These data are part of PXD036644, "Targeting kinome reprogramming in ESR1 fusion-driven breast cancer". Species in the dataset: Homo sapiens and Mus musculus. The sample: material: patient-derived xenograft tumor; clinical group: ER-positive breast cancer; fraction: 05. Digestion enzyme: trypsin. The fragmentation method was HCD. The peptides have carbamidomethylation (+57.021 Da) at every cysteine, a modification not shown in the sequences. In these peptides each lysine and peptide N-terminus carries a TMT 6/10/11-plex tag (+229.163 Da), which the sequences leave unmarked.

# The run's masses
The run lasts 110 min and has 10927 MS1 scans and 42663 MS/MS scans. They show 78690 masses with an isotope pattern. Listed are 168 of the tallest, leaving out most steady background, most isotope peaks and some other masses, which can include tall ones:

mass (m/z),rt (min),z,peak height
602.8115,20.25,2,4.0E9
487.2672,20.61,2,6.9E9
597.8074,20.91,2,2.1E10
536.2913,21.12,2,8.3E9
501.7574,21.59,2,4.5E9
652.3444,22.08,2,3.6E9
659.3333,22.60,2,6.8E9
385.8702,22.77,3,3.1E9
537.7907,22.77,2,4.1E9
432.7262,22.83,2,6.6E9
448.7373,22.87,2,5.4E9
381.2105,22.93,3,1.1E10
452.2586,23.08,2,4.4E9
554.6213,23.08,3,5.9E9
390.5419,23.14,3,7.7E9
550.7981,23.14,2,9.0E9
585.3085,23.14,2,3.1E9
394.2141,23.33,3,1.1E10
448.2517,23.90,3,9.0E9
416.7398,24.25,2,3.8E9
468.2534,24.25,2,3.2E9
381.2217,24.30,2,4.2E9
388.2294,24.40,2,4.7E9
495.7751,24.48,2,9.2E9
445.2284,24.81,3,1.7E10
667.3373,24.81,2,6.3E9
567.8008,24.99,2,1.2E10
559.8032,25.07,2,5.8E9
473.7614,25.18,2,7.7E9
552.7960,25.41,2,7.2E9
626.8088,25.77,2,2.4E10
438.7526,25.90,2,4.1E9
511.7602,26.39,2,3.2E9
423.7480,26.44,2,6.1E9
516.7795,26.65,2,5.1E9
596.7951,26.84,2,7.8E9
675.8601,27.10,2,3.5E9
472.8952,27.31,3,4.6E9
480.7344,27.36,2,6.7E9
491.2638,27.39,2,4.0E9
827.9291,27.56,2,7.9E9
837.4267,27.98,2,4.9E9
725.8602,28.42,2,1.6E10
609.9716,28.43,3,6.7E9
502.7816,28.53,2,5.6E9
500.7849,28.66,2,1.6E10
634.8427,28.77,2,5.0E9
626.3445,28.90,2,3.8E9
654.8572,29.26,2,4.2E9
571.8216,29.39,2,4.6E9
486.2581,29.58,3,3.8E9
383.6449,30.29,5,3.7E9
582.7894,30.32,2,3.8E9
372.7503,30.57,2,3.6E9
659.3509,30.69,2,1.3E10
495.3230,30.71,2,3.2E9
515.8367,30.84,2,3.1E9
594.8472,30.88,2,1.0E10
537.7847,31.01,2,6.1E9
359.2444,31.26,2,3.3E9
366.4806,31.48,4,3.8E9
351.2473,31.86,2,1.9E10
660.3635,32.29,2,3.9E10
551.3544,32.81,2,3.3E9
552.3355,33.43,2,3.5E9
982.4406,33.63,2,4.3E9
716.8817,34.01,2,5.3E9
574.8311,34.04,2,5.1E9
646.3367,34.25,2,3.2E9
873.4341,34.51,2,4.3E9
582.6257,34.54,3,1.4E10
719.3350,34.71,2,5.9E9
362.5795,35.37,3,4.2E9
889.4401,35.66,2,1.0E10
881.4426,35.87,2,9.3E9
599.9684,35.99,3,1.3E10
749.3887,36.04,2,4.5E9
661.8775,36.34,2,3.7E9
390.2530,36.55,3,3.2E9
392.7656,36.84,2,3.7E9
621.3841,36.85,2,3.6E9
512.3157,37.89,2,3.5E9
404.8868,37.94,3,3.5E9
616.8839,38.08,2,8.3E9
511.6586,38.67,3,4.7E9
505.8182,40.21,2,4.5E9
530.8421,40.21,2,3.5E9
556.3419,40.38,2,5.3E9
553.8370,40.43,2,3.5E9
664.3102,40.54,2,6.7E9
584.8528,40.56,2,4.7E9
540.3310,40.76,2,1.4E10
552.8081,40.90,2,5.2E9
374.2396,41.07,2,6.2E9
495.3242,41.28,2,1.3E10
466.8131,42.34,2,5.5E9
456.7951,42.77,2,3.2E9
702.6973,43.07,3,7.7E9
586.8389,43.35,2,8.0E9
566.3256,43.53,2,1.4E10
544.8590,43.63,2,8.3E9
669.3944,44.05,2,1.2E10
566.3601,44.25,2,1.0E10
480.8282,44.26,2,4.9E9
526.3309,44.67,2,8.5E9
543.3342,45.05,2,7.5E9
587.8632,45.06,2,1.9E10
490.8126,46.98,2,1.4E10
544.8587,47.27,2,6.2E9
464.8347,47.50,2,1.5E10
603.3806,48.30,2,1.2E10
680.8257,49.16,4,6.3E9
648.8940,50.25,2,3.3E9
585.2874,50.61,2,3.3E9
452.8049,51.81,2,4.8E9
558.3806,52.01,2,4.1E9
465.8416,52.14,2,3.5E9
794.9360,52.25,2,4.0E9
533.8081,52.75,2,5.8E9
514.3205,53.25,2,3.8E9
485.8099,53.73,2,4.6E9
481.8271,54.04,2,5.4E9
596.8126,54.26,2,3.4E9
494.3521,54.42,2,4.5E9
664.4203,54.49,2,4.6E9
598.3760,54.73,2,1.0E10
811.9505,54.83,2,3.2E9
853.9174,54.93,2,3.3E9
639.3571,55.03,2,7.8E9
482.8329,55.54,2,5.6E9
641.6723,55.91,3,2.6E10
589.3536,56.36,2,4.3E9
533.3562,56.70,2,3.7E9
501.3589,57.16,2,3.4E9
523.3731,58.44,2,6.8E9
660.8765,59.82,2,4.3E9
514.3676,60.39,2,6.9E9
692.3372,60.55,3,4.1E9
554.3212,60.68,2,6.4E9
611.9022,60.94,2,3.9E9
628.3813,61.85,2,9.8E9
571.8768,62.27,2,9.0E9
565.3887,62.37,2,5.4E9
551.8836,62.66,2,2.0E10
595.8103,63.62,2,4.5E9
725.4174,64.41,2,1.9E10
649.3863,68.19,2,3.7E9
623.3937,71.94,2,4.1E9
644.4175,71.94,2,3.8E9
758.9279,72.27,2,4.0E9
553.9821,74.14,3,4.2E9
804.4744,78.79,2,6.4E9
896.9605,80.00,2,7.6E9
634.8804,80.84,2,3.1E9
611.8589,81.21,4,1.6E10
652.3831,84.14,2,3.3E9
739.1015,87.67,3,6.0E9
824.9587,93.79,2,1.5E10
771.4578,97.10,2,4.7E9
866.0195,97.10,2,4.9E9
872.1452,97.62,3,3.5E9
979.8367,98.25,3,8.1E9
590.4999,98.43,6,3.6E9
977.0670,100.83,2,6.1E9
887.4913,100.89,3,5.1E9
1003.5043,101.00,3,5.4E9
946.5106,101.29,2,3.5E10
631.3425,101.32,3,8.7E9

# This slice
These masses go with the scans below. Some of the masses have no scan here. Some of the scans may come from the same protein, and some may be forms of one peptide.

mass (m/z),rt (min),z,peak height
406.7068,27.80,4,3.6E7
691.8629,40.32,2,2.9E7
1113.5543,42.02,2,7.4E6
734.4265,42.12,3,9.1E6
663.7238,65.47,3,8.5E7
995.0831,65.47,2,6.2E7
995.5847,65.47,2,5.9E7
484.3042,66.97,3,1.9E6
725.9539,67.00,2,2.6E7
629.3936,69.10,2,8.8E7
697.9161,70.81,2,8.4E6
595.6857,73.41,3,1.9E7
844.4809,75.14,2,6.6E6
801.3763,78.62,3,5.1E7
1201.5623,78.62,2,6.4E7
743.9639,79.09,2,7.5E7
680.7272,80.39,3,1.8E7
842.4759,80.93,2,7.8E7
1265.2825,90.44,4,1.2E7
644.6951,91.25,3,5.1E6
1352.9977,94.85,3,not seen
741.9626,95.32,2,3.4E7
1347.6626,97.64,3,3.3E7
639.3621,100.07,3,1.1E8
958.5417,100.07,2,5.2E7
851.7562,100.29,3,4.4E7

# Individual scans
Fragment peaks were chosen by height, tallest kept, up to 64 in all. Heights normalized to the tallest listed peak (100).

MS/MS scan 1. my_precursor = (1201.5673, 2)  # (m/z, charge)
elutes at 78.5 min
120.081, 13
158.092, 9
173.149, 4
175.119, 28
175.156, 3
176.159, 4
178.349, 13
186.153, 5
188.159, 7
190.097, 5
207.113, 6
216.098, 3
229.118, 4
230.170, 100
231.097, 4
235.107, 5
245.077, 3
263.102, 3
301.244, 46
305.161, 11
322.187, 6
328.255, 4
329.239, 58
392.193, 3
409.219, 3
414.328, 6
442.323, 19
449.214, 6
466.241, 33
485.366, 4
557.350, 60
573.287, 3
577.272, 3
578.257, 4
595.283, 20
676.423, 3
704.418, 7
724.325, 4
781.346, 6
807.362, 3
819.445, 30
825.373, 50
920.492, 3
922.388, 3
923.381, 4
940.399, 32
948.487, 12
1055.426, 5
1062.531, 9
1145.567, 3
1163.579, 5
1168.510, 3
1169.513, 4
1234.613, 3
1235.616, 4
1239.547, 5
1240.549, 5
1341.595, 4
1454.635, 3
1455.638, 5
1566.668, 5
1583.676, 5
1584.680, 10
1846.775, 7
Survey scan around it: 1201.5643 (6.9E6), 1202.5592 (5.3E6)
Suggested sequence: VIDFDENTALDDTEEGSFR [probable]
Peak assignments:
120.081 → imm F
158.092 → y(1)-NH3
175.119 → y(1)
207.113 → int. SF-CO
216.098 → int. NT
229.118 → int. ID
230.170 → tag ion
231.097 → int. TE
235.107 → int. SF
245.077 → int. DE
263.102 → int. DF
301.244 → a(1)
305.161 → y(2)-NH3
322.187 → y(2)
329.239 → b(1)
392.193 → y(3)-NH3
409.219 → y(3)
414.328 → a(2)
442.323 → b(2)
449.214 → y(4)-NH3
466.241 → y(4)
557.350 → b(3)
577.272 → y(5)-H2O
578.257 → y(5)-NH3
595.283 → y(5)
676.423 → a(4)
704.418 → b(4)
724.325 → y(6)
807.362 → y(7)-H2O
819.445 → b(5)
825.373 → y(7)
920.492 → a(6)
922.388 → y(8)-H2O
940.399 → y(8)
948.487 → b(6)
1055.426 → y(9)
1062.531 → b(7)
1145.567 → b(8)-H2O
1163.579 → b(8)
1168.510 → y(10)
1169.513 → y(10) iso1
1234.613 → b(9)
1235.616 → b(9) iso1
1239.547 → y(11)
1240.549 → y(11) iso1
1454.635 → y(13)
1455.638 → y(13) iso1
1583.676 → y(14)

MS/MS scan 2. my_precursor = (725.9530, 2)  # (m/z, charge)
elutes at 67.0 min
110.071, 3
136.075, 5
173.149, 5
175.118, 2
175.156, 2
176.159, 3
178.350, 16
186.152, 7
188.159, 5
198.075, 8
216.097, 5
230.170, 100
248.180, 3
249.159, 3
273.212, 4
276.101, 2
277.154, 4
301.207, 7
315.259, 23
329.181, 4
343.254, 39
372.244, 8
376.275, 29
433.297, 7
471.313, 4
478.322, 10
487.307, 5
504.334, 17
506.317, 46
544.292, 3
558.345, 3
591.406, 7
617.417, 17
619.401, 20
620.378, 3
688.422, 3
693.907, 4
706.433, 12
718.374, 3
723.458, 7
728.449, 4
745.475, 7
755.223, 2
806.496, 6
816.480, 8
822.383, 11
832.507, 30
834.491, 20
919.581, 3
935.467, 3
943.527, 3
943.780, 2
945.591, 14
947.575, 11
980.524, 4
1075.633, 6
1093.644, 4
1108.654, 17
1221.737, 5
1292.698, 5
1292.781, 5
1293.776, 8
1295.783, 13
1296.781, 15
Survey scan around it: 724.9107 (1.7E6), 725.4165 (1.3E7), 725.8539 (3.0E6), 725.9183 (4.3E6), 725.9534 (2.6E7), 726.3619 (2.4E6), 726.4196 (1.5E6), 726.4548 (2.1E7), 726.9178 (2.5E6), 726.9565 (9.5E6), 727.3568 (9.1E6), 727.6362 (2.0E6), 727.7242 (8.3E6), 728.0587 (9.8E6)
Suggested sequence: LYISQLQK [secure]
Peak assignments:
136.075 → imm Y
216.097 → int. SQ
230.170 → tag ion
249.159 → int. YI-CO
277.154 → int. YI
315.259 → a(1)
329.181 → int. ISQ
343.254 → b(1)
376.275 → y(1)
478.322 → a(2)
487.307 → y(2)-NH3
504.334 → y(2)
506.317 → b(2)
591.406 → a(3)
617.417 → y(3)
619.401 → b(3)
688.422 → b(4)-H2O
706.433 → b(4)
728.449 → y(4)-NH3
745.475 → y(4)
806.496 → a(5)
816.480 → b(5)-H2O
832.507 → y(5)
834.491 → b(5)
919.581 → a(6)
945.591 → y(6)
947.575 → b(6)
1075.633 → b(7)
1108.654 → y(7)

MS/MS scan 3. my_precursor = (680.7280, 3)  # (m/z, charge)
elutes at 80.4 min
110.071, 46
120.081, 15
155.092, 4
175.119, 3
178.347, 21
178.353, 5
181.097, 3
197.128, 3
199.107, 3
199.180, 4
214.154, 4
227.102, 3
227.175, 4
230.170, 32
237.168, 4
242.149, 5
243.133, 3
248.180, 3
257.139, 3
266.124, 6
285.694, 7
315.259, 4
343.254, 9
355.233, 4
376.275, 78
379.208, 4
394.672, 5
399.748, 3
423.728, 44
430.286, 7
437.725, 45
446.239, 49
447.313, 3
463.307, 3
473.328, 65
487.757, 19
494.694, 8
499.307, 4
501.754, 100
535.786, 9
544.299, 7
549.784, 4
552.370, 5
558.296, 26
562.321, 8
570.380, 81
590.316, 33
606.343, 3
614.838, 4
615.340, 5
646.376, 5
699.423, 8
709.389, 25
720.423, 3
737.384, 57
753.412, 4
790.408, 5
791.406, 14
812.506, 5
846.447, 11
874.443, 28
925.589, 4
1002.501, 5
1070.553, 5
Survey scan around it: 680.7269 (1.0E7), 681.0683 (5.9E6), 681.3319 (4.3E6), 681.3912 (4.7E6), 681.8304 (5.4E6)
Suggested sequence: LSCFHQLLLEPPK [secure]
Peak assignments:
110.071 → imm H
120.081 → imm F
199.107 → int. EP-CO
199.180 → int. LL-CO
214.154 → int. QL-CO
227.102 → int. EP
227.175 → int. LL
230.170 → tag ion
237.168 → y(2)(2+)
242.149 → int. QL
243.133 → int. LE
266.124 → int. HQ
285.694 → y(3)(2+)
315.259 → a(1)
343.254 → b(1)
355.233 → int. QLL
376.275 → y(1)
379.208 → int. HQL
430.286 → b(2)
437.725 → b(5)(2+)
473.328 → y(2)
501.754 → b(6)(2+)
549.784 → b(7)-NH3(2+)
552.370 → y(3)-H2O
558.296 → b(7)(2+)
562.321 → a(3)
570.380 → y(3)
590.316 → b(3)
614.838 → b(8)(2+)
615.340 → b(8)(2+) iso1
699.423 → y(4)
709.389 → a(4)
737.384 → b(4)
812.506 → y(5)
846.447 → a(5)
874.443 → b(5)
925.589 → y(6)
1002.501 → b(6)

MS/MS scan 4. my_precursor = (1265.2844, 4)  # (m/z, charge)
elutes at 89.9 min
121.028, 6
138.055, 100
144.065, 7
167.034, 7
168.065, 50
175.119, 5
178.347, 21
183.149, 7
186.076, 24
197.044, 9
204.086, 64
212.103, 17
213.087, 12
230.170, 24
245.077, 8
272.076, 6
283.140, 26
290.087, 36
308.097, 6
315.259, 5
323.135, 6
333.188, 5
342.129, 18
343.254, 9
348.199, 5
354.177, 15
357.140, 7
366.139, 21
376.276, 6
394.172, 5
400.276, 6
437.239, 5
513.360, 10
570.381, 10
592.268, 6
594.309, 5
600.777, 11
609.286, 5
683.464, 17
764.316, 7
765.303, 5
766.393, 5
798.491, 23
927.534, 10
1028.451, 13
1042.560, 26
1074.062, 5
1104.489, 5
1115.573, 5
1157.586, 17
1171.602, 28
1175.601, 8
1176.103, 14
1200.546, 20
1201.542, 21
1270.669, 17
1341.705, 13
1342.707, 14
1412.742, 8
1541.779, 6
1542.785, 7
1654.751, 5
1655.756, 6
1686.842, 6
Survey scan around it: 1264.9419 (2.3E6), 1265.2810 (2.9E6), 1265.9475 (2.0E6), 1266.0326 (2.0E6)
Suggested sequence: no peptide assigned

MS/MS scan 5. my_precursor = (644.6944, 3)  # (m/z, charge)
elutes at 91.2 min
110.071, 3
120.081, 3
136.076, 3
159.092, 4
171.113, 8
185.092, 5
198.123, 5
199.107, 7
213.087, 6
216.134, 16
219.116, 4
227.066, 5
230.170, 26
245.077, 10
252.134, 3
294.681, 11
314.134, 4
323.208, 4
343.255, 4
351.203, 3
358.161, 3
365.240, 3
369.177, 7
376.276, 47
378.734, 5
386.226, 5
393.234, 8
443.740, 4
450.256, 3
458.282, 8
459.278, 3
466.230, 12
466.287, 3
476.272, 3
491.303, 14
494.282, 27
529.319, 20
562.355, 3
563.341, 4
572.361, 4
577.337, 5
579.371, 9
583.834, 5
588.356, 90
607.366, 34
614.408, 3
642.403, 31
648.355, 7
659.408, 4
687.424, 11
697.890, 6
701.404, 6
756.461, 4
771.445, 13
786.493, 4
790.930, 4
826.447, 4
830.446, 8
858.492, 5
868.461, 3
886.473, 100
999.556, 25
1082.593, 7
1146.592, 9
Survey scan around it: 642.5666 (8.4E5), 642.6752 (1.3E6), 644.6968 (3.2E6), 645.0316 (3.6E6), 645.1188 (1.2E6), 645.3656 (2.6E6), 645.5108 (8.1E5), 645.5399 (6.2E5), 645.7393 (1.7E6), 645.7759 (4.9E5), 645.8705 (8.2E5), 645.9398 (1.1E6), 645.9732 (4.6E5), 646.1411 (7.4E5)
Suggested sequence: LDAIEDLM(+15.99)VVPDK [secure]
Peak assignments:
185.092 → int. PD-CO
213.087 → int. PD
227.066 → int. ED-H2O
230.170 → tag ion
245.077 → int. ED
294.681 → y(3)(2+)
343.255 → b(1)
358.161 → int. IED
376.276 → y(1)
458.282 → b(2)
491.303 → y(2)
529.319 → b(3)
588.356 → y(3)
614.408 → a(4)
642.403 → b(4)
687.424 → y(4)
771.445 → b(5)
786.493 → y(5)
868.461 → b(6)-H2O
886.473 → b(6)
999.556 → b(7)
1082.593 → b(8)-CH4SO
1146.592 → b(8)

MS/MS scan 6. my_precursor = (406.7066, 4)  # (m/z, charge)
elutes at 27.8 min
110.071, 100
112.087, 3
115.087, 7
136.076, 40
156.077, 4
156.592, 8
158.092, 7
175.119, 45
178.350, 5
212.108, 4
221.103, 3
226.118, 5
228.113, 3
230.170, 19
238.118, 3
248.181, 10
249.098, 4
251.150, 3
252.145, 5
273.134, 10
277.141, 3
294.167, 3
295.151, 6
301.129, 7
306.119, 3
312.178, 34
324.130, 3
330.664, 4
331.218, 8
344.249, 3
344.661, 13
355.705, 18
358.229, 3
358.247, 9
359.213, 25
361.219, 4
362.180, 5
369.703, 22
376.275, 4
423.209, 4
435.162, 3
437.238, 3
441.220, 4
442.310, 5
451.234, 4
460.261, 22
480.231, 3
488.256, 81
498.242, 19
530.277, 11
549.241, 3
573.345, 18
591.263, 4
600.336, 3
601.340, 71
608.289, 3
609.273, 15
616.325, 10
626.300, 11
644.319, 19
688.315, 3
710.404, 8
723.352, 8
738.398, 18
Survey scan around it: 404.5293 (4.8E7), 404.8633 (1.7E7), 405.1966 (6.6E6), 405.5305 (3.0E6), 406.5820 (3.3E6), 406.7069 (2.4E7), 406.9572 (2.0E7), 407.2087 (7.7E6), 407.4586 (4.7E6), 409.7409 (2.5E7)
Suggested sequence: EELHYPQGEHR [secure]
Peak assignments:
110.071 → imm H
112.087 → imm R-NH3
136.076 → imm Y
156.592 → y(2)(2+)
158.092 → y(1)-NH3
175.119 → y(1)
212.108 → y(3)-H2O(2+)
226.118 → int. PQ
230.170 → tag ion
251.150 → int. LH
273.134 → int. HY-CO
294.167 → y(2)-H2O
295.151 → y(2)-NH3
301.129 → int. HY
306.119 → int. GEH-H2O
312.178 → y(2)
324.130 → int. GEH
331.218 → a(1)
359.213 → b(1)
362.180 → y(6)(2+)
369.703 → b(4)(2+)
423.209 → y(3)-H2O
441.220 → y(3)
451.234 → b(5)(2+)
460.261 → a(2)
480.231 → y(4)-H2O
488.256 → b(2)
498.242 → y(4)
549.241 → int. PQGEH
573.345 → a(3)
601.340 → b(3)
608.289 → y(5)-H2O
609.273 → y(5)-NH3
626.300 → y(5)
710.404 → a(4)
723.352 → y(6)
738.398 → b(4)

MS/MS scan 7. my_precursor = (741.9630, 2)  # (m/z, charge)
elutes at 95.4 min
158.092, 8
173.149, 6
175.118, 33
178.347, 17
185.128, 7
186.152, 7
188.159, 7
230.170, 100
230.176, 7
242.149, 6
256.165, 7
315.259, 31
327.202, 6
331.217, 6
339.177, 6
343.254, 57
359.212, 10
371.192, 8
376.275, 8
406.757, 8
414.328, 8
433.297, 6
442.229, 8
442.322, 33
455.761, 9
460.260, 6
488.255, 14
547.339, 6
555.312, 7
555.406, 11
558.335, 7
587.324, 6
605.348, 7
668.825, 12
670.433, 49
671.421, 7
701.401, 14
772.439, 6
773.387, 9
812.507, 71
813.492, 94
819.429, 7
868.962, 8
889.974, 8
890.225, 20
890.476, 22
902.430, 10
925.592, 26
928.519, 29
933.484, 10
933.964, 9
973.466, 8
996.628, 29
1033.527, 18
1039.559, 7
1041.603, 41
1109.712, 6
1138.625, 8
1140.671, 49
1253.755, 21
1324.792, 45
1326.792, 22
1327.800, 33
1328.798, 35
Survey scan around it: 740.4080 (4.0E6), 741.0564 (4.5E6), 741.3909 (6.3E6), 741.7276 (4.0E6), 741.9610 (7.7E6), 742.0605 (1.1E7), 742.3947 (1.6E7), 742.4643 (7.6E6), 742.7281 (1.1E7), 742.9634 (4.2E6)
Suggested sequence: LVLDAALALQAR [secure]
Peak assignments:
158.092 → y(1)-NH3
175.118 → y(1)
185.128 → int. AL
230.170 → tag ion
242.149 → int. LQ
256.165 → int. AAL
315.259 → a(1)
327.202 → int. AALA
343.254 → b(1)
371.192 → int. LDAA
414.328 → a(2)
442.322 → b(2)
455.761 → y(9)-H2O(2+)
555.406 → b(3)
558.335 → y(5)
670.433 → b(4)
671.421 → y(6)
812.507 → b(6)
813.492 → y(8)
925.592 → b(7)
928.519 → y(9)
996.628 → b(8)
1041.603 → y(10)
1109.712 → b(9)
1140.671 → y(11)

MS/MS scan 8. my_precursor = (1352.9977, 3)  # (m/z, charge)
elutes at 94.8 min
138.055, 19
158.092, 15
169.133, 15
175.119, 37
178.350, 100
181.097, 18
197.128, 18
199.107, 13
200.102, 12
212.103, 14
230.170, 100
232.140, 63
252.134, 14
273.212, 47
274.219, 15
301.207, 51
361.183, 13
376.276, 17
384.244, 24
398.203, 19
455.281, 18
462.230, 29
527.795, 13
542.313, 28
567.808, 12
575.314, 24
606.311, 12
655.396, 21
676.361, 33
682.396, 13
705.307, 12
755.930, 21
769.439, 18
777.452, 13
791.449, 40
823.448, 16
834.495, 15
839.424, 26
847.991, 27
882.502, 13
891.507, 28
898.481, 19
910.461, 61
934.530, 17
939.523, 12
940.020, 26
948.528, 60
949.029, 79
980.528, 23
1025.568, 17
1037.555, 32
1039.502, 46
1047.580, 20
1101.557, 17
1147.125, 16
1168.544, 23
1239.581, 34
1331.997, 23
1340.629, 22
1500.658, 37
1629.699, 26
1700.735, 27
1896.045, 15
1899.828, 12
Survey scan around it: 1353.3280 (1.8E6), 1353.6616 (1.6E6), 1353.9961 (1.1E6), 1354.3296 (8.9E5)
Suggested sequence: AM(+15.99)ASINERPVIFALSNPTAQAECTAEEAYTLTEGR [secure]
Peak assignments:
158.092 → y(1)-NH3
169.133 → int. PV-CO
175.119 → y(1)
181.097 → y(3)(2+)
197.128 → int. PV
199.107 → int. PT
200.102 → int. AQ
212.103 → int. NP
230.170 → tag ion
232.140 → y(2)
273.212 → a(1)
301.207 → b(1)
361.183 → y(3)
384.244 → b(2)-CH4SO
398.203 → int. PTAQ
455.281 → b(3)-CH4SO
462.230 → y(4)
542.313 → b(4)-CH4SO
575.314 → y(5)
606.311 → b(4)
655.396 → b(5)-CH4SO
676.361 → y(6)
769.439 → b(6)-CH4SO
823.448 → b(13)(2+)
839.424 → y(7)
898.481 → b(7)-CH4SO
910.461 → y(8)
980.528 → b(16)(2+)
1039.502 → y(9)
1101.557 → b(8)-NH3
1168.544 → y(10)
1239.581 → y(11)
1340.629 → y(12)
1500.658 → y(13)
1629.699 → y(14)
1700.735 → y(15)
1896.045 → b(16)-CH4SO
1899.828 → y(17)

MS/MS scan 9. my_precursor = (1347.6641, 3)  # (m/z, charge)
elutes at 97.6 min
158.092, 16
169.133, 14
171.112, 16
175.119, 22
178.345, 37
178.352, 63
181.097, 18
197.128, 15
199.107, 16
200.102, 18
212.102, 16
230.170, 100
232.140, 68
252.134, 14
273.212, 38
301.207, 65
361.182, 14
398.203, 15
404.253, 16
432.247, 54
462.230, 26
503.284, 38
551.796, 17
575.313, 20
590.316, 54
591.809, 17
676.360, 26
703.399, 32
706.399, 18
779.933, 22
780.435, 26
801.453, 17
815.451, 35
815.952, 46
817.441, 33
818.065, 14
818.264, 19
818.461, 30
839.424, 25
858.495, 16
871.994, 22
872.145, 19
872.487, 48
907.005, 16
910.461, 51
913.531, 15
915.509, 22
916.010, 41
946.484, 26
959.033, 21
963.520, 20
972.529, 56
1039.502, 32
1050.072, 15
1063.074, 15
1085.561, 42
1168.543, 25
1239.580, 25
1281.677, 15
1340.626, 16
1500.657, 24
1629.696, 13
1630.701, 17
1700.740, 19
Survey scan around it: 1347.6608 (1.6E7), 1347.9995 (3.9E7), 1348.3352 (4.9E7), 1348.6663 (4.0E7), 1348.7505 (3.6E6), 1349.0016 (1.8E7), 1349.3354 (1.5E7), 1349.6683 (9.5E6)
Compared with scan 8, this peptide measures about 16.00 Da lighter. Shared peaks include that scan's y(8), y(9), y(10), y(11), y(12), y(13), y(14) and y(15). Moved by the same mass, divided by the ion's charge: that scan's b(4) to 590.316, b(13)(2+) to 815.451, b(16)(2+) to 972.529.
Suggested sequence: AMASINERPVIFALSNPTAQAECTAEEAYTLTEGR [secure]
Peak assignments:
158.092 → y(1)-NH3
169.133 → int. PV-CO
171.112 → int. PT-CO
175.119 → y(1)
181.097 → y(3)(2+)
197.128 → int. PV
199.107 → int. PT
200.102 → int. AQ
212.102 → int. NP
230.170 → tag ion
232.140 → y(2)
273.212 → a(1)
301.207 → b(1)
361.182 → y(3)
398.203 → int. PTAQ
404.253 → a(2)
432.247 → b(2)
462.230 → y(4)
503.284 → b(3)
551.796 → b(8)(2+)
575.313 → y(5)
590.316 → b(4)
591.809 → b(9)-NH3(2+)
676.360 → y(6)
703.399 → b(5)
706.399 → b(11)(2+)
779.933 → b(12)(2+)
780.435 → b(12)(2+) iso1
815.451 → b(13)(2+)
815.952 → b(13)(2+) iso1
817.441 → b(6)
839.424 → y(7)
871.994 → b(14)(2+)
910.461 → y(8)
915.509 → b(15)(2+)
916.010 → b(15)(2+) iso1
946.484 → b(7)
963.520 → b(16)-H2O(2+)
972.529 → b(16)(2+)
1039.502 → y(9)
1063.074 → b(18)-NH3(2+)
1085.561 → b(8)-NH3
1168.543 → y(10)
1239.580 → y(11)
1281.677 → b(10)-NH3
1340.626 → y(12)
1500.657 → y(13)
1629.696 → y(14)
1630.701 → y(14) iso1
1700.740 → y(15)

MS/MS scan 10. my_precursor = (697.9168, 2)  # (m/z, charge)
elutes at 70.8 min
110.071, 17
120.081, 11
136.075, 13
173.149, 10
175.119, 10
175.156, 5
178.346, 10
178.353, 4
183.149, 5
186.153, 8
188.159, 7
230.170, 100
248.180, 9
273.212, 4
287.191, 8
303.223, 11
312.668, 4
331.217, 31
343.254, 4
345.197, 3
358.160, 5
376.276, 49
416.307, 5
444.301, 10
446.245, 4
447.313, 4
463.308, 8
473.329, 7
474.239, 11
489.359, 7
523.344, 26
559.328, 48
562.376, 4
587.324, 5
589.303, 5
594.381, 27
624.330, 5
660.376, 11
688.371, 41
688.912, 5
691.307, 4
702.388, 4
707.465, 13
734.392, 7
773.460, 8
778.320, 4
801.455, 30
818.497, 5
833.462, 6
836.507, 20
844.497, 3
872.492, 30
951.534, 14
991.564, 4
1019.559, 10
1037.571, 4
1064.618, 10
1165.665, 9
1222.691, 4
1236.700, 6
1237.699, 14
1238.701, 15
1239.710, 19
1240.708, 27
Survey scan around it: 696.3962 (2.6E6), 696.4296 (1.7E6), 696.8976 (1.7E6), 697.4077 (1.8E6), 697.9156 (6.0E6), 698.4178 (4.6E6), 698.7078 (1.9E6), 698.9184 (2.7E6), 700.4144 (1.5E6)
Suggested sequence: TIDELAFK [secure]
Peak assignments:
120.081 → imm F
230.170 → tag ion
303.223 → a(1)
331.217 → b(1)
358.160 → int. IDE
376.276 → y(1)
416.307 → a(2)
444.301 → b(2)
523.344 → y(2)
559.328 → b(3)
594.381 → y(3)
660.376 → a(4)
688.371 → b(4)
688.912 → precursor-H2O(2+)
707.465 → y(4)
773.460 → a(5)
801.455 → b(5)
818.497 → y(5)-H2O
836.507 → y(5)
844.497 → a(6)
872.492 → b(6)
951.534 → y(6)
991.564 → a(7)
1019.559 → b(7)
1064.618 → y(7)

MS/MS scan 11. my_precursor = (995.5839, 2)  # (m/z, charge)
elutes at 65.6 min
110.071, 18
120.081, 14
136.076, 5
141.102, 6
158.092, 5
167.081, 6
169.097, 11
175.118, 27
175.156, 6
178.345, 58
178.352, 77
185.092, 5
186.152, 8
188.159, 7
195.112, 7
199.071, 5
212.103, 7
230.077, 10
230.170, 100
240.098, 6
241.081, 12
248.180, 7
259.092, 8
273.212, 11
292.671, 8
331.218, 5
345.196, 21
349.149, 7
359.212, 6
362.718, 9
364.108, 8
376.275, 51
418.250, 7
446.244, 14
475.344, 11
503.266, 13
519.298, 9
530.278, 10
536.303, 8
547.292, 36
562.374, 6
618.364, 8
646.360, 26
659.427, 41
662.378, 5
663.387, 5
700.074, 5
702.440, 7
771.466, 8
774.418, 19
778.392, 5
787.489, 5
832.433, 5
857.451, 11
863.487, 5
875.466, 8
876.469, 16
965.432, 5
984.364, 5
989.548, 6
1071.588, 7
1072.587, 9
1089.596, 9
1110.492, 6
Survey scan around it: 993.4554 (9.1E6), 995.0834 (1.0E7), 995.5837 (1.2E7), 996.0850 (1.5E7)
Suggested sequence: DTTVQTLTLQPSVK as its M+1 isotope [secure]
Peak assignments:
230.170 → tag ion
345.196 → b(1)
376.275 → y(1)
418.250 → a(2)
446.244 → b(2)
475.344 → y(2)
519.298 → a(3)
547.292 → b(3)
562.374 → y(3)
618.364 → a(4)
646.360 → b(4)
659.427 → y(4)
774.418 → b(5)
787.489 → y(5)
857.451 → b(6)-H2O
875.466 → b(6)
876.469 → b(6) iso1
1071.588 → b(8)-H2O
1072.587 → b(8)-H2O iso1
1089.596 → b(8)

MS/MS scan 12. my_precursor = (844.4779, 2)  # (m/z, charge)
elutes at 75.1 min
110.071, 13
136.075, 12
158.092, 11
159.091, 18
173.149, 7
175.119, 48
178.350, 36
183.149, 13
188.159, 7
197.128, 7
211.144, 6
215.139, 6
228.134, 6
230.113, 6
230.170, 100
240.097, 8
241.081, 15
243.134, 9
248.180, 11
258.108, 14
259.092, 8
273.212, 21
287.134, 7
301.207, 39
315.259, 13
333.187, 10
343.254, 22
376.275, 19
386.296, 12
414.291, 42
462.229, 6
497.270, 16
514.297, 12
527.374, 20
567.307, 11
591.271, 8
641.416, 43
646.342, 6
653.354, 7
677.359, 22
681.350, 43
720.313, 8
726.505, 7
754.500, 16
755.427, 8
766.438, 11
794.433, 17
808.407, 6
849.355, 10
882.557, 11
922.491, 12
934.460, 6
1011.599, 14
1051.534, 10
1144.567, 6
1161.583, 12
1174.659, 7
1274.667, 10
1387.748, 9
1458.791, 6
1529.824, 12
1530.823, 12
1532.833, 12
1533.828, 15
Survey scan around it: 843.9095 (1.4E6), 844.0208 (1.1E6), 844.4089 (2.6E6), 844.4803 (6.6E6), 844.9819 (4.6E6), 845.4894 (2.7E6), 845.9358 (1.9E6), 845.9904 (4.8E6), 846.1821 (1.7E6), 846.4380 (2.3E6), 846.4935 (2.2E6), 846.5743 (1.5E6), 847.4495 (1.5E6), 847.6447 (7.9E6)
Suggested sequence: ALINIQEYPIER [secure]
Peak assignments:
136.075 → imm Y
158.092 → y(1)-NH3
175.119 → y(1)
183.149 → int. PI-CO
211.144 → int. PI
215.139 → int. IE-CO
228.134 → int. IN
230.113 → int. QE-CO
230.170 → tag ion
240.097 → int. QE-H2O
243.134 → int. IE
258.108 → int. QE
273.212 → a(1)
287.134 → y(2)-NH3
301.207 → b(1)
386.296 → a(2)
414.291 → b(2)
497.270 → y(4)-NH3
514.297 → y(4)
527.374 → b(3)
641.416 → b(4)
677.359 → y(5)
726.505 → a(5)
754.500 → b(5)
882.557 → b(6)
934.460 → y(7)
1011.599 → b(7)
1144.567 → y(9)-NH3
1161.583 → y(9)
1174.659 → b(8)
1274.667 → y(10)
1387.748 → y(11)

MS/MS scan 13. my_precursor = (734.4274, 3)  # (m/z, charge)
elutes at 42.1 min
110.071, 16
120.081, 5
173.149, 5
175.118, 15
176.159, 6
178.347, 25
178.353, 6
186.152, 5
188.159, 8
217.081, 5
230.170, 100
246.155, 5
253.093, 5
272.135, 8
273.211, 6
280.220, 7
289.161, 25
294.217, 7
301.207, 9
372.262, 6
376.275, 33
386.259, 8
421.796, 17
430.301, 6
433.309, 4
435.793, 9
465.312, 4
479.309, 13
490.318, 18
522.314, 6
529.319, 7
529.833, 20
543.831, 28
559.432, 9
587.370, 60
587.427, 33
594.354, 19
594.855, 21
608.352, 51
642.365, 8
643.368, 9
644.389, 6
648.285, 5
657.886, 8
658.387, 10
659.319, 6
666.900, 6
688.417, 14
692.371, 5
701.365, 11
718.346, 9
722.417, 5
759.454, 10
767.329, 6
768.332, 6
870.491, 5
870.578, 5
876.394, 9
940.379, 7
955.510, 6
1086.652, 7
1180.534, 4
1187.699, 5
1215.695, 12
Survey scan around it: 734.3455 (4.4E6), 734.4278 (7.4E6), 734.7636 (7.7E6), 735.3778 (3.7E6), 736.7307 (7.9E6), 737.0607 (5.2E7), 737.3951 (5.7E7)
Suggested sequence: KPSVSEEVQATPNK [secure]
Peak assignments:
217.081 → int. SE
230.170 → tag ion
294.217 → b(1)(2+)
376.275 → y(1)
386.259 → b(3)(2+)
435.793 → b(4)(2+)
479.309 → b(5)(2+)
490.318 → y(2)
543.831 → b(6)(2+)
559.432 → a(1)
587.370 → y(3)
587.427 → b(1)
608.352 → b(7)(2+)
657.886 → b(8)(2+)
658.387 → b(8)(2+) iso1
688.417 → y(4)
759.454 → y(5)
870.491 → y(6)-NH3
870.578 → b(4)
1086.652 → b(6)
1187.699 → a(7)
1215.695 → b(7)

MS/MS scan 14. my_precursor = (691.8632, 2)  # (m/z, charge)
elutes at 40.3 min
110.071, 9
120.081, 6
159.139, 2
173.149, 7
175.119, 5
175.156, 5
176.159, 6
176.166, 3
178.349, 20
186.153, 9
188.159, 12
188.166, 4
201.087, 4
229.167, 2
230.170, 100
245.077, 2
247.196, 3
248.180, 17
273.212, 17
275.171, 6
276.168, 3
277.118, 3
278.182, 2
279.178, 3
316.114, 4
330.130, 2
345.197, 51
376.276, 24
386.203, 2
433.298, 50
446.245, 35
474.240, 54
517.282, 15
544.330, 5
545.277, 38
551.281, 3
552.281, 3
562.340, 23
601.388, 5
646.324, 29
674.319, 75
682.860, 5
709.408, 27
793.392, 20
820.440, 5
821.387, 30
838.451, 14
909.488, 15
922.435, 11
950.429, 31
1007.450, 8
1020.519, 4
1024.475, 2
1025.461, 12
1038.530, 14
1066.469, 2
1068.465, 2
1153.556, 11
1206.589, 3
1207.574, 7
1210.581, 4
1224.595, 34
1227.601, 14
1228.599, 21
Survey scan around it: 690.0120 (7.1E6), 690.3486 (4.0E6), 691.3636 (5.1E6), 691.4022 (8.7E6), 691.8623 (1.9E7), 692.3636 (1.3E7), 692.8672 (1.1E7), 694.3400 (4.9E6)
Suggested sequence: DEAEFEGK [secure]
Peak assignments:
120.081 → imm F
201.087 → int. EA
230.170 → tag ion
277.118 → int. EF
330.130 → int. EAE
345.197 → b(1)
376.276 → y(1)
433.298 → y(2)
446.245 → a(2)
474.240 → b(2)
517.282 → a(3)
544.330 → y(3)-H2O
545.277 → b(3)
562.340 → y(3)
646.324 → a(4)
674.319 → b(4)
682.860 → precursor-H2O(2+)
709.408 → y(4)
793.392 → a(5)
820.440 → y(5)-H2O
821.387 → b(5)
838.451 → y(5)
909.488 → y(6)
922.435 → a(6)
950.429 → b(6)
1007.450 → b(7)
1020.519 → y(7)-H2O
1038.530 → y(7)

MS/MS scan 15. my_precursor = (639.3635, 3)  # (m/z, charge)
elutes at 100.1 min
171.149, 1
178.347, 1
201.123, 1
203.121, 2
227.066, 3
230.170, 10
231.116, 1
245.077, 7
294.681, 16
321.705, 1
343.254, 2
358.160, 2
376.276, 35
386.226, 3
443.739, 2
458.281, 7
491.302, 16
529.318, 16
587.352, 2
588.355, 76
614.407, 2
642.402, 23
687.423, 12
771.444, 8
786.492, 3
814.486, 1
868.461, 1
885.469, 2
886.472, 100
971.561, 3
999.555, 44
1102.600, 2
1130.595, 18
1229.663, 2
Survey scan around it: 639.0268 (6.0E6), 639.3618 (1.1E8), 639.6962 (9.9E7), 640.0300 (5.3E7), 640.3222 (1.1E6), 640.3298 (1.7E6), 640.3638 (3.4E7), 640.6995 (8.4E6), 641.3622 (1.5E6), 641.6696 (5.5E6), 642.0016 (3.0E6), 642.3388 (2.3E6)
Compared with scan 5, this peptide measures about 15.99 Da lighter. The peaks in common include scan 5's b(6), b(7), y(1), y(2), y(3), y(3)(2+), y(4) and y(5). Shifted by that mass: that scan's b(8) to 1130.595.
Suggested sequence: LDAIEDLMVVPDK [secure]
Peak assignments:
203.121 → int. MV-CO
227.066 → int. ED-H2O
230.170 → tag ion
231.116 → int. MV
245.077 → int. ED
294.681 → y(3)(2+)
343.254 → b(1)
358.160 → int. IED
376.276 → y(1)
458.281 → b(2)
491.302 → y(2)
529.318 → b(3)
588.355 → y(3)
614.407 → a(4)
642.402 → b(4)
687.423 → y(4)
771.444 → b(5)
786.492 → y(5)
868.461 → b(6)-H2O
886.472 → b(6)
971.561 → a(7)
999.555 → b(7)
1102.600 → a(8)
1130.595 → b(8)
1229.663 → b(9)

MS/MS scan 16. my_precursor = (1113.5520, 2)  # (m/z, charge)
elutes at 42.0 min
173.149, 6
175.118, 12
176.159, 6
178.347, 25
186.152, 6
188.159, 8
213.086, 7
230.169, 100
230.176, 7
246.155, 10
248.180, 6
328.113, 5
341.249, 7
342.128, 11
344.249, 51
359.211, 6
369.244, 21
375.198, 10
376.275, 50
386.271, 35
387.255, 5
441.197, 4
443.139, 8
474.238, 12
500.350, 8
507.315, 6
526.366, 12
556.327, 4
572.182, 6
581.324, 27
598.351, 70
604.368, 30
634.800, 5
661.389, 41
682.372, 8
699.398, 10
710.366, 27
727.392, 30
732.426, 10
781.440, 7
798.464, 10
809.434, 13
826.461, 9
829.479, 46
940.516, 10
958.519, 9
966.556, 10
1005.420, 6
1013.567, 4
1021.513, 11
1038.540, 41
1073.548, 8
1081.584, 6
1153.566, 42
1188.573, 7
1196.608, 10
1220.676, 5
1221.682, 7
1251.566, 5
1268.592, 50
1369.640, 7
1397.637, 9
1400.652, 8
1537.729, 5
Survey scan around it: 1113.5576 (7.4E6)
Suggested sequence: RPDEVPDDDEPAGPMK [secure]
Peak assignments:
213.086 → int. PD
230.169 → tag ion
328.113 → int. PDD
342.128 → int. PDE
376.275 → y(1)
386.271 → b(1)
441.197 → int. PDEV
443.139 → int. PDDD
507.315 → y(2)
572.182 → int. PDDDE
581.324 → b(3)-NH3
598.351 → b(3)
604.368 → y(3)
634.800 → b(9)(2+)
661.389 → y(4)
699.398 → a(4)
710.366 → b(4)-NH3
727.392 → b(4)
732.426 → y(5)
798.464 → a(5)
809.434 → b(5)-NH3
826.461 → b(5)
829.479 → y(6)
940.516 → y(7)-H2O
958.519 → y(7)
1021.513 → b(7)-NH3
1038.540 → b(7)
1073.548 → y(8)
1153.566 → b(8)
1188.573 → y(9)
1251.566 → b(9)-NH3
1268.592 → b(9)
1369.640 → a(10)
1397.637 → b(10)
1400.652 → y(11)

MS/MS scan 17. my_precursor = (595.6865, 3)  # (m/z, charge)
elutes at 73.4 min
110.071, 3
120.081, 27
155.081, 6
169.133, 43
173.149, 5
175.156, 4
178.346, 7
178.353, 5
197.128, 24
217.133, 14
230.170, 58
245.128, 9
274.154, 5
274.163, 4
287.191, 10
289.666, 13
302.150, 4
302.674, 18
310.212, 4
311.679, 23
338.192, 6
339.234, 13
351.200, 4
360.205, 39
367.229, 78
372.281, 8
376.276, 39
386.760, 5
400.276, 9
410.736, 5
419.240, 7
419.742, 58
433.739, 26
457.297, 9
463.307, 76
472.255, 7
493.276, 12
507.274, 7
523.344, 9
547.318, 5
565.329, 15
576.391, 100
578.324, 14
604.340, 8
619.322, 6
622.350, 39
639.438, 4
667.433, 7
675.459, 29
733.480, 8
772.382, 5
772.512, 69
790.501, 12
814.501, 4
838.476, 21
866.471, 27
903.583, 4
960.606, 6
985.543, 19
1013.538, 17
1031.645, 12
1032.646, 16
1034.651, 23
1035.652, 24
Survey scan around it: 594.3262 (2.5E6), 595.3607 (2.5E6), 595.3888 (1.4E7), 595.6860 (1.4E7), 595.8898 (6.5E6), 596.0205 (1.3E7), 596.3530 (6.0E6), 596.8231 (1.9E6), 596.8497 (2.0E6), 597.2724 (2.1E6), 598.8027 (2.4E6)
Suggested sequence: HPTGPFFPVLSK [secure]
Peak assignments:
110.071 → imm H
120.081 → imm F
155.081 → int. GP
169.133 → int. PV-CO
197.128 → int. PV
217.133 → int. PF-CO
230.170 → tag ion
245.128 → int. PF
274.163 → b(3)-H2O(2+)
302.150 → int. GPF
302.674 → b(4)-H2O(2+)
310.212 → int. PVL
311.679 → b(4)(2+)
339.234 → a(1)
351.200 → b(5)-H2O(2+)
360.205 → b(5)(2+)
367.229 → b(1)
376.276 → y(1)
386.760 → y(5)(2+)
433.739 → b(6)(2+)
463.307 → y(2)
507.274 → b(7)(2+)
547.318 → b(3)-H2O
565.329 → b(3)
576.391 → y(3)
604.340 → b(4)-H2O
622.350 → b(4)
675.459 → y(4)
772.512 → y(5)
838.476 → a(6)
866.471 → b(6)
985.543 → a(7)
1013.538 → b(7)
Apparently also in the isolation window: GLGPLFK/2 at m/z 595.39, with b(2) 400.276, b(3) 457.297, y(2) 523.344, b(5) 667.433, y(4) 733.480, y(5) 790.501, b(6) 814.501, y(6) 903.583

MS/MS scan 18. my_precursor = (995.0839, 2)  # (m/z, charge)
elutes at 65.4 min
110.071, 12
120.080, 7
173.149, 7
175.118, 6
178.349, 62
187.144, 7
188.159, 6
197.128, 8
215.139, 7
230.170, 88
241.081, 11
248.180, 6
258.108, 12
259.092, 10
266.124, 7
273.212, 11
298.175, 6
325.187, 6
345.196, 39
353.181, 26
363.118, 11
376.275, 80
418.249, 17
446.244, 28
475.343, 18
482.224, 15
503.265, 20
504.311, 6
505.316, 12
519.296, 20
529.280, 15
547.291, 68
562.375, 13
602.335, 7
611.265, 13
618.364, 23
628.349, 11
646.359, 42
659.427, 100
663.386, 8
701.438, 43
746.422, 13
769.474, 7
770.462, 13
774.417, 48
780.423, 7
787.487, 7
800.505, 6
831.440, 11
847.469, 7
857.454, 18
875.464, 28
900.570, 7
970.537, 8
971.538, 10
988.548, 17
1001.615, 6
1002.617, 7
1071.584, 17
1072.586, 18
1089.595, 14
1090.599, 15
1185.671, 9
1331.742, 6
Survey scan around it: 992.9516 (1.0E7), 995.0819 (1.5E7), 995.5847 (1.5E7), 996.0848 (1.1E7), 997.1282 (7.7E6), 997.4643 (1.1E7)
Suggested sequence: DTTVQTLTLQPSVK [secure]
Peak assignments:
187.144 → int. TL-CO
197.128 → int. TL-H2O
215.139 → int. TL
230.170 → tag ion
345.196 → b(1)
376.275 → y(1)
418.249 → a(2)
446.244 → b(2)
475.343 → y(2)
519.296 → a(3)
529.280 → b(3)-H2O
547.291 → b(3)
562.375 → y(3)
618.364 → a(4)
628.349 → b(4)-H2O
646.359 → b(4)
659.427 → y(4)
746.422 → a(5)
769.474 → y(5)-H2O
770.462 → y(5)-NH3
774.417 → b(5)
787.487 → y(5)
847.469 → a(6)
857.454 → b(6)-H2O
875.464 → b(6)
900.570 → y(6)
970.537 → b(7)-H2O
988.548 → b(7)
1001.615 → y(7)
1002.617 → y(7) iso1
1071.584 → b(8)-H2O
1072.586 → b(8)-H2O iso1
1089.595 → b(8)
1090.599 → b(8) iso1

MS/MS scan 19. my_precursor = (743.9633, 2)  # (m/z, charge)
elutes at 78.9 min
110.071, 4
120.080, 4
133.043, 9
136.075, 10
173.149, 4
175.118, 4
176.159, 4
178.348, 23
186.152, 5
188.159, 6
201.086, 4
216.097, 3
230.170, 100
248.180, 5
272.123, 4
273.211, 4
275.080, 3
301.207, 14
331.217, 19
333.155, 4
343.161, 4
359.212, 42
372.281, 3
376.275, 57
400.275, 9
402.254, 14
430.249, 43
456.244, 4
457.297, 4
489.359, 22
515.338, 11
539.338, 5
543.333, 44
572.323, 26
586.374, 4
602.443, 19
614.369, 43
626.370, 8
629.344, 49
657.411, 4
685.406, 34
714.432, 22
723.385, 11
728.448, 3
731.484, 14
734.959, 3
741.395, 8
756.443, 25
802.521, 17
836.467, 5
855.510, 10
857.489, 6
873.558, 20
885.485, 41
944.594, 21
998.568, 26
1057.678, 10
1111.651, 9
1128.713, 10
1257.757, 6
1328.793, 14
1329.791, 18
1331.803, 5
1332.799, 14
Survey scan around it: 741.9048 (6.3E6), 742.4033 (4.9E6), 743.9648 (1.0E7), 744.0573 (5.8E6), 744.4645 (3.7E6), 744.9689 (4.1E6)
Suggested sequence: EALAAAELLK [secure]
Peak assignments:
201.086 → int. AE
230.170 → tag ion
272.123 → int. AAE
331.217 → a(1)
343.161 → int. AAAE
359.212 → b(1)
376.275 → y(1)
402.254 → a(2)
430.249 → b(2)
489.359 → y(2)
515.338 → a(3)
543.333 → b(3)
586.374 → a(4)
602.443 → y(3)
614.369 → b(4)
657.411 → a(5)
685.406 → b(5)
728.448 → a(6)
731.484 → y(4)
734.959 → precursor-H2O(2+)
756.443 → b(6)
802.521 → y(5)
857.489 → a(7)
873.558 → y(6)
885.485 → b(7)
944.594 → y(7)
998.568 → b(8)
1057.678 → y(8)
1111.651 → b(9)
1128.713 → y(9)

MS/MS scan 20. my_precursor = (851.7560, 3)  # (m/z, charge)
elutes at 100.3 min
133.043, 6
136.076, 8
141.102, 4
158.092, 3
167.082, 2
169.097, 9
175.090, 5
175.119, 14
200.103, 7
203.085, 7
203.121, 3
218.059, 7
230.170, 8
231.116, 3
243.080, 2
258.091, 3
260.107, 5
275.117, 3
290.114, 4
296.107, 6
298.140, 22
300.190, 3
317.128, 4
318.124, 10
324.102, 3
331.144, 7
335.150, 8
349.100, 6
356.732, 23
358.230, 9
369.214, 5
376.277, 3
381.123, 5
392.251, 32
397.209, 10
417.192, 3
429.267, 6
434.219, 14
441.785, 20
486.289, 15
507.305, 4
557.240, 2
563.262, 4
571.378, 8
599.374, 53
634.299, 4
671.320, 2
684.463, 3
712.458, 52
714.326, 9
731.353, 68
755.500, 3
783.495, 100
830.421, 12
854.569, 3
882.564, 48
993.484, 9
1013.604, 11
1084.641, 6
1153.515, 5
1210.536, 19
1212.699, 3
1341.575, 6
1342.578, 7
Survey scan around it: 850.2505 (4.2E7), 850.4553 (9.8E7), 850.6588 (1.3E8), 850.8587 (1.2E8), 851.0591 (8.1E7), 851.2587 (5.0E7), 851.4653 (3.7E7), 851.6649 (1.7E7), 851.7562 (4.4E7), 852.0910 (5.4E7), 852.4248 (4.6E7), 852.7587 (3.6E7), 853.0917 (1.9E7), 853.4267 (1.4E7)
Suggested sequence: QAGLLAVMAQMGCYVPAEVCR [secure]
Peak assignments:
133.043 → imm C(cam)
136.076 → imm Y
141.102 → int. PA-CO
158.092 → y(1)-NH3
169.097 → int. PA
175.090 → int. MA-CO
175.119 → y(1)
200.103 → int. AQ
203.085 → int. MA
203.121 → int. VM-CO
218.059 → int. GC
230.170 → tag ion
231.116 → int. VM
260.107 → int. QM
296.107 → int. CY-CO
298.140 → int. PAE
317.128 → int. QMG
318.124 → y(2)-NH3
324.102 → int. CY
331.144 → int. MAQ
335.150 → y(2)
349.100 → int. MGC
358.230 → b(1)
381.123 → int. GCY
397.209 → int. VPAE
417.192 → y(3)-NH3
429.267 → b(2)
434.219 → y(3)
486.289 → b(3)
557.240 → int. PAEVC
563.262 → y(4)
571.378 → a(4)
599.374 → b(4)
634.299 → y(5)
684.463 → a(5)
712.458 → b(5)
714.326 → y(6)-NH3
731.353 → y(6)
755.500 → a(6)
783.495 → b(6)
830.421 → y(7)
854.569 → a(7)
882.564 → b(7)
993.484 → y(8)
1013.604 → b(8)
1084.641 → b(9)
1153.515 → y(9)
1210.536 → y(10)
1212.699 → b(10)
1341.575 → y(11)
1342.578 → y(11) iso1

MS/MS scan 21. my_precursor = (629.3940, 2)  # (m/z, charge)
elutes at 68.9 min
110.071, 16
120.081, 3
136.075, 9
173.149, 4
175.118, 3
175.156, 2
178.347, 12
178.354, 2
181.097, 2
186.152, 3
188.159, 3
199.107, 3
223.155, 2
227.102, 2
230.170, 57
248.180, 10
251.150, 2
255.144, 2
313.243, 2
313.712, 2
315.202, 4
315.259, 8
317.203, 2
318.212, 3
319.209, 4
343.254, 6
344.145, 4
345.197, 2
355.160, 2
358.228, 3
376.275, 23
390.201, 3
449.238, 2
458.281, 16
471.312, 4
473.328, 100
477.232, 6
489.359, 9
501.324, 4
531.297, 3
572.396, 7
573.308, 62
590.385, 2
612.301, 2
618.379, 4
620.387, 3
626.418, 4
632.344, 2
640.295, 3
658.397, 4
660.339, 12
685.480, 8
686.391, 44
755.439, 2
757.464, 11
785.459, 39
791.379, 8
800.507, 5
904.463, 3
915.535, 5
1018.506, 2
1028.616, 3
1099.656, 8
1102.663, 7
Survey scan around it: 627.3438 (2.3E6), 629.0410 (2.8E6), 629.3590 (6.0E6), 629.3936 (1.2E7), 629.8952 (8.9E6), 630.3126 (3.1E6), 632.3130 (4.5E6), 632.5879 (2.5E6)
Suggested sequence: LDDLVPK [favoured]; IDDLVPK [outside chance]
Peak assignments under the best match:
230.170 → tag ion
315.259 → a(1)
343.254 → b(1)
344.145 → int. DDL
376.275 → y(1)
458.281 → b(2)
473.328 → y(2)
572.396 → y(3)
573.308 → b(3)
620.387 → precursor-H2O(2+)
658.397 → a(4)
685.480 → y(4)
686.391 → b(4)
757.464 → a(5)
785.459 → b(5)
800.507 → y(5)
915.535 → y(6)

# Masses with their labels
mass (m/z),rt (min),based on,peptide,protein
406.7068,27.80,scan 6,EELHYPQGEHR,Rcn2
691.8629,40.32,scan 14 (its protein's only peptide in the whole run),DEAEFEGK,QNG1 (rests on one peptide)
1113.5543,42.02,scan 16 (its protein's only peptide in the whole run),RPDEVPDDDEPAGPMK,NPTN (rests on one peptide)
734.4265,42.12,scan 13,KPSVSEEVQATPNK,GPATCH8
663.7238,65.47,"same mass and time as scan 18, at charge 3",DTTVQTLTLQPSVK,VWA8
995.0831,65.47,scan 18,DTTVQTLTLQPSVK,VWA8
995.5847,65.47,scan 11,DTTVQTLTLQPSVK as its M+1 isotope,VWA8
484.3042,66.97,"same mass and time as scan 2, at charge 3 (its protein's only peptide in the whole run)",LYISQLQK,BRMS1L (rests on one peptide)
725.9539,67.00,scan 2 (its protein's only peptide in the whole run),LYISQLQK,BRMS1L (rests on one peptide)
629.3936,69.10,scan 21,LDDLVPK (I or L uncertain),ALG2
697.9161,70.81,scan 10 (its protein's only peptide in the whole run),TIDELAFK,ADGRG6 (rests on one peptide)
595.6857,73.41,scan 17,HPTGPFFPVLSK,GPATCH8
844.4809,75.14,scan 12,ALINIQEYPIER,VWA8
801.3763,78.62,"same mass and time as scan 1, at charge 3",VIDFDENTALDDTEEGSFR,Rcn2
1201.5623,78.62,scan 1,VIDFDENTALDDTEEGSFR,Rcn2
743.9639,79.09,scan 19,EALAAAELLK,TKT
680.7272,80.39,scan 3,LSCFHQLLLEPPK,PPP6R1
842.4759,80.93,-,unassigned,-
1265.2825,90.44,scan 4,unassigned,-
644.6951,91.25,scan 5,LDAIEDLM(+15.99)VVPDK,MSH6
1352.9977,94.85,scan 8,AM(+15.99)ASINERPVIFALSNPTAQAECTAEEAYTLTEGR,ME2
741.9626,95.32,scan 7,LVLDAALALQAR,ALG2
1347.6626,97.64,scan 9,AMASINERPVIFALSNPTAQAECTAEEAYTLTEGR,ME2
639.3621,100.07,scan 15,LDAIEDLMVVPDK,MSH6
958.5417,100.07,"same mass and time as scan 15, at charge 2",LDAIEDLMVVPDK,MSH6
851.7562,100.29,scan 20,QAGLLAVMAQMGCYVPAEVCR,MSH6

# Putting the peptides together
- Scans 1 and 6: 2 peptides of Reticulocalbin-2 (Rcn2, Q8BP92, Mus musculus). These scans cover residues 29-39 and 133-151 of its 320 residues.
- Scans 5, 15 and 20: 2 peptides of DNA mismatch repair protein Msh6 (MSH6, P52701). These scans cover residues 792-804 and 1146-1166 of its 1360 residues.
- Scans 7 and 21: 2 peptides of Alpha-1,3/1,6-mannosyltransferase ALG2 (ALG2, Q9H553). These scans cover residues 32-43 and 216-222 of its 416 residues.
- Scans 11, 12 and 18: 2 peptides of von Willebrand factor A domain-containing protein 8 (VWA8, A3KMH1). These scans cover residues 810-823 and 1078-1089 of its 1905 residues.
- Scans 13 and 17: 2 peptides of G patch domain-containing protein 8 (GPATCH8, Q9UKJ3). These scans cover residues 532-543 and 1105-1118 of its 1502 residues.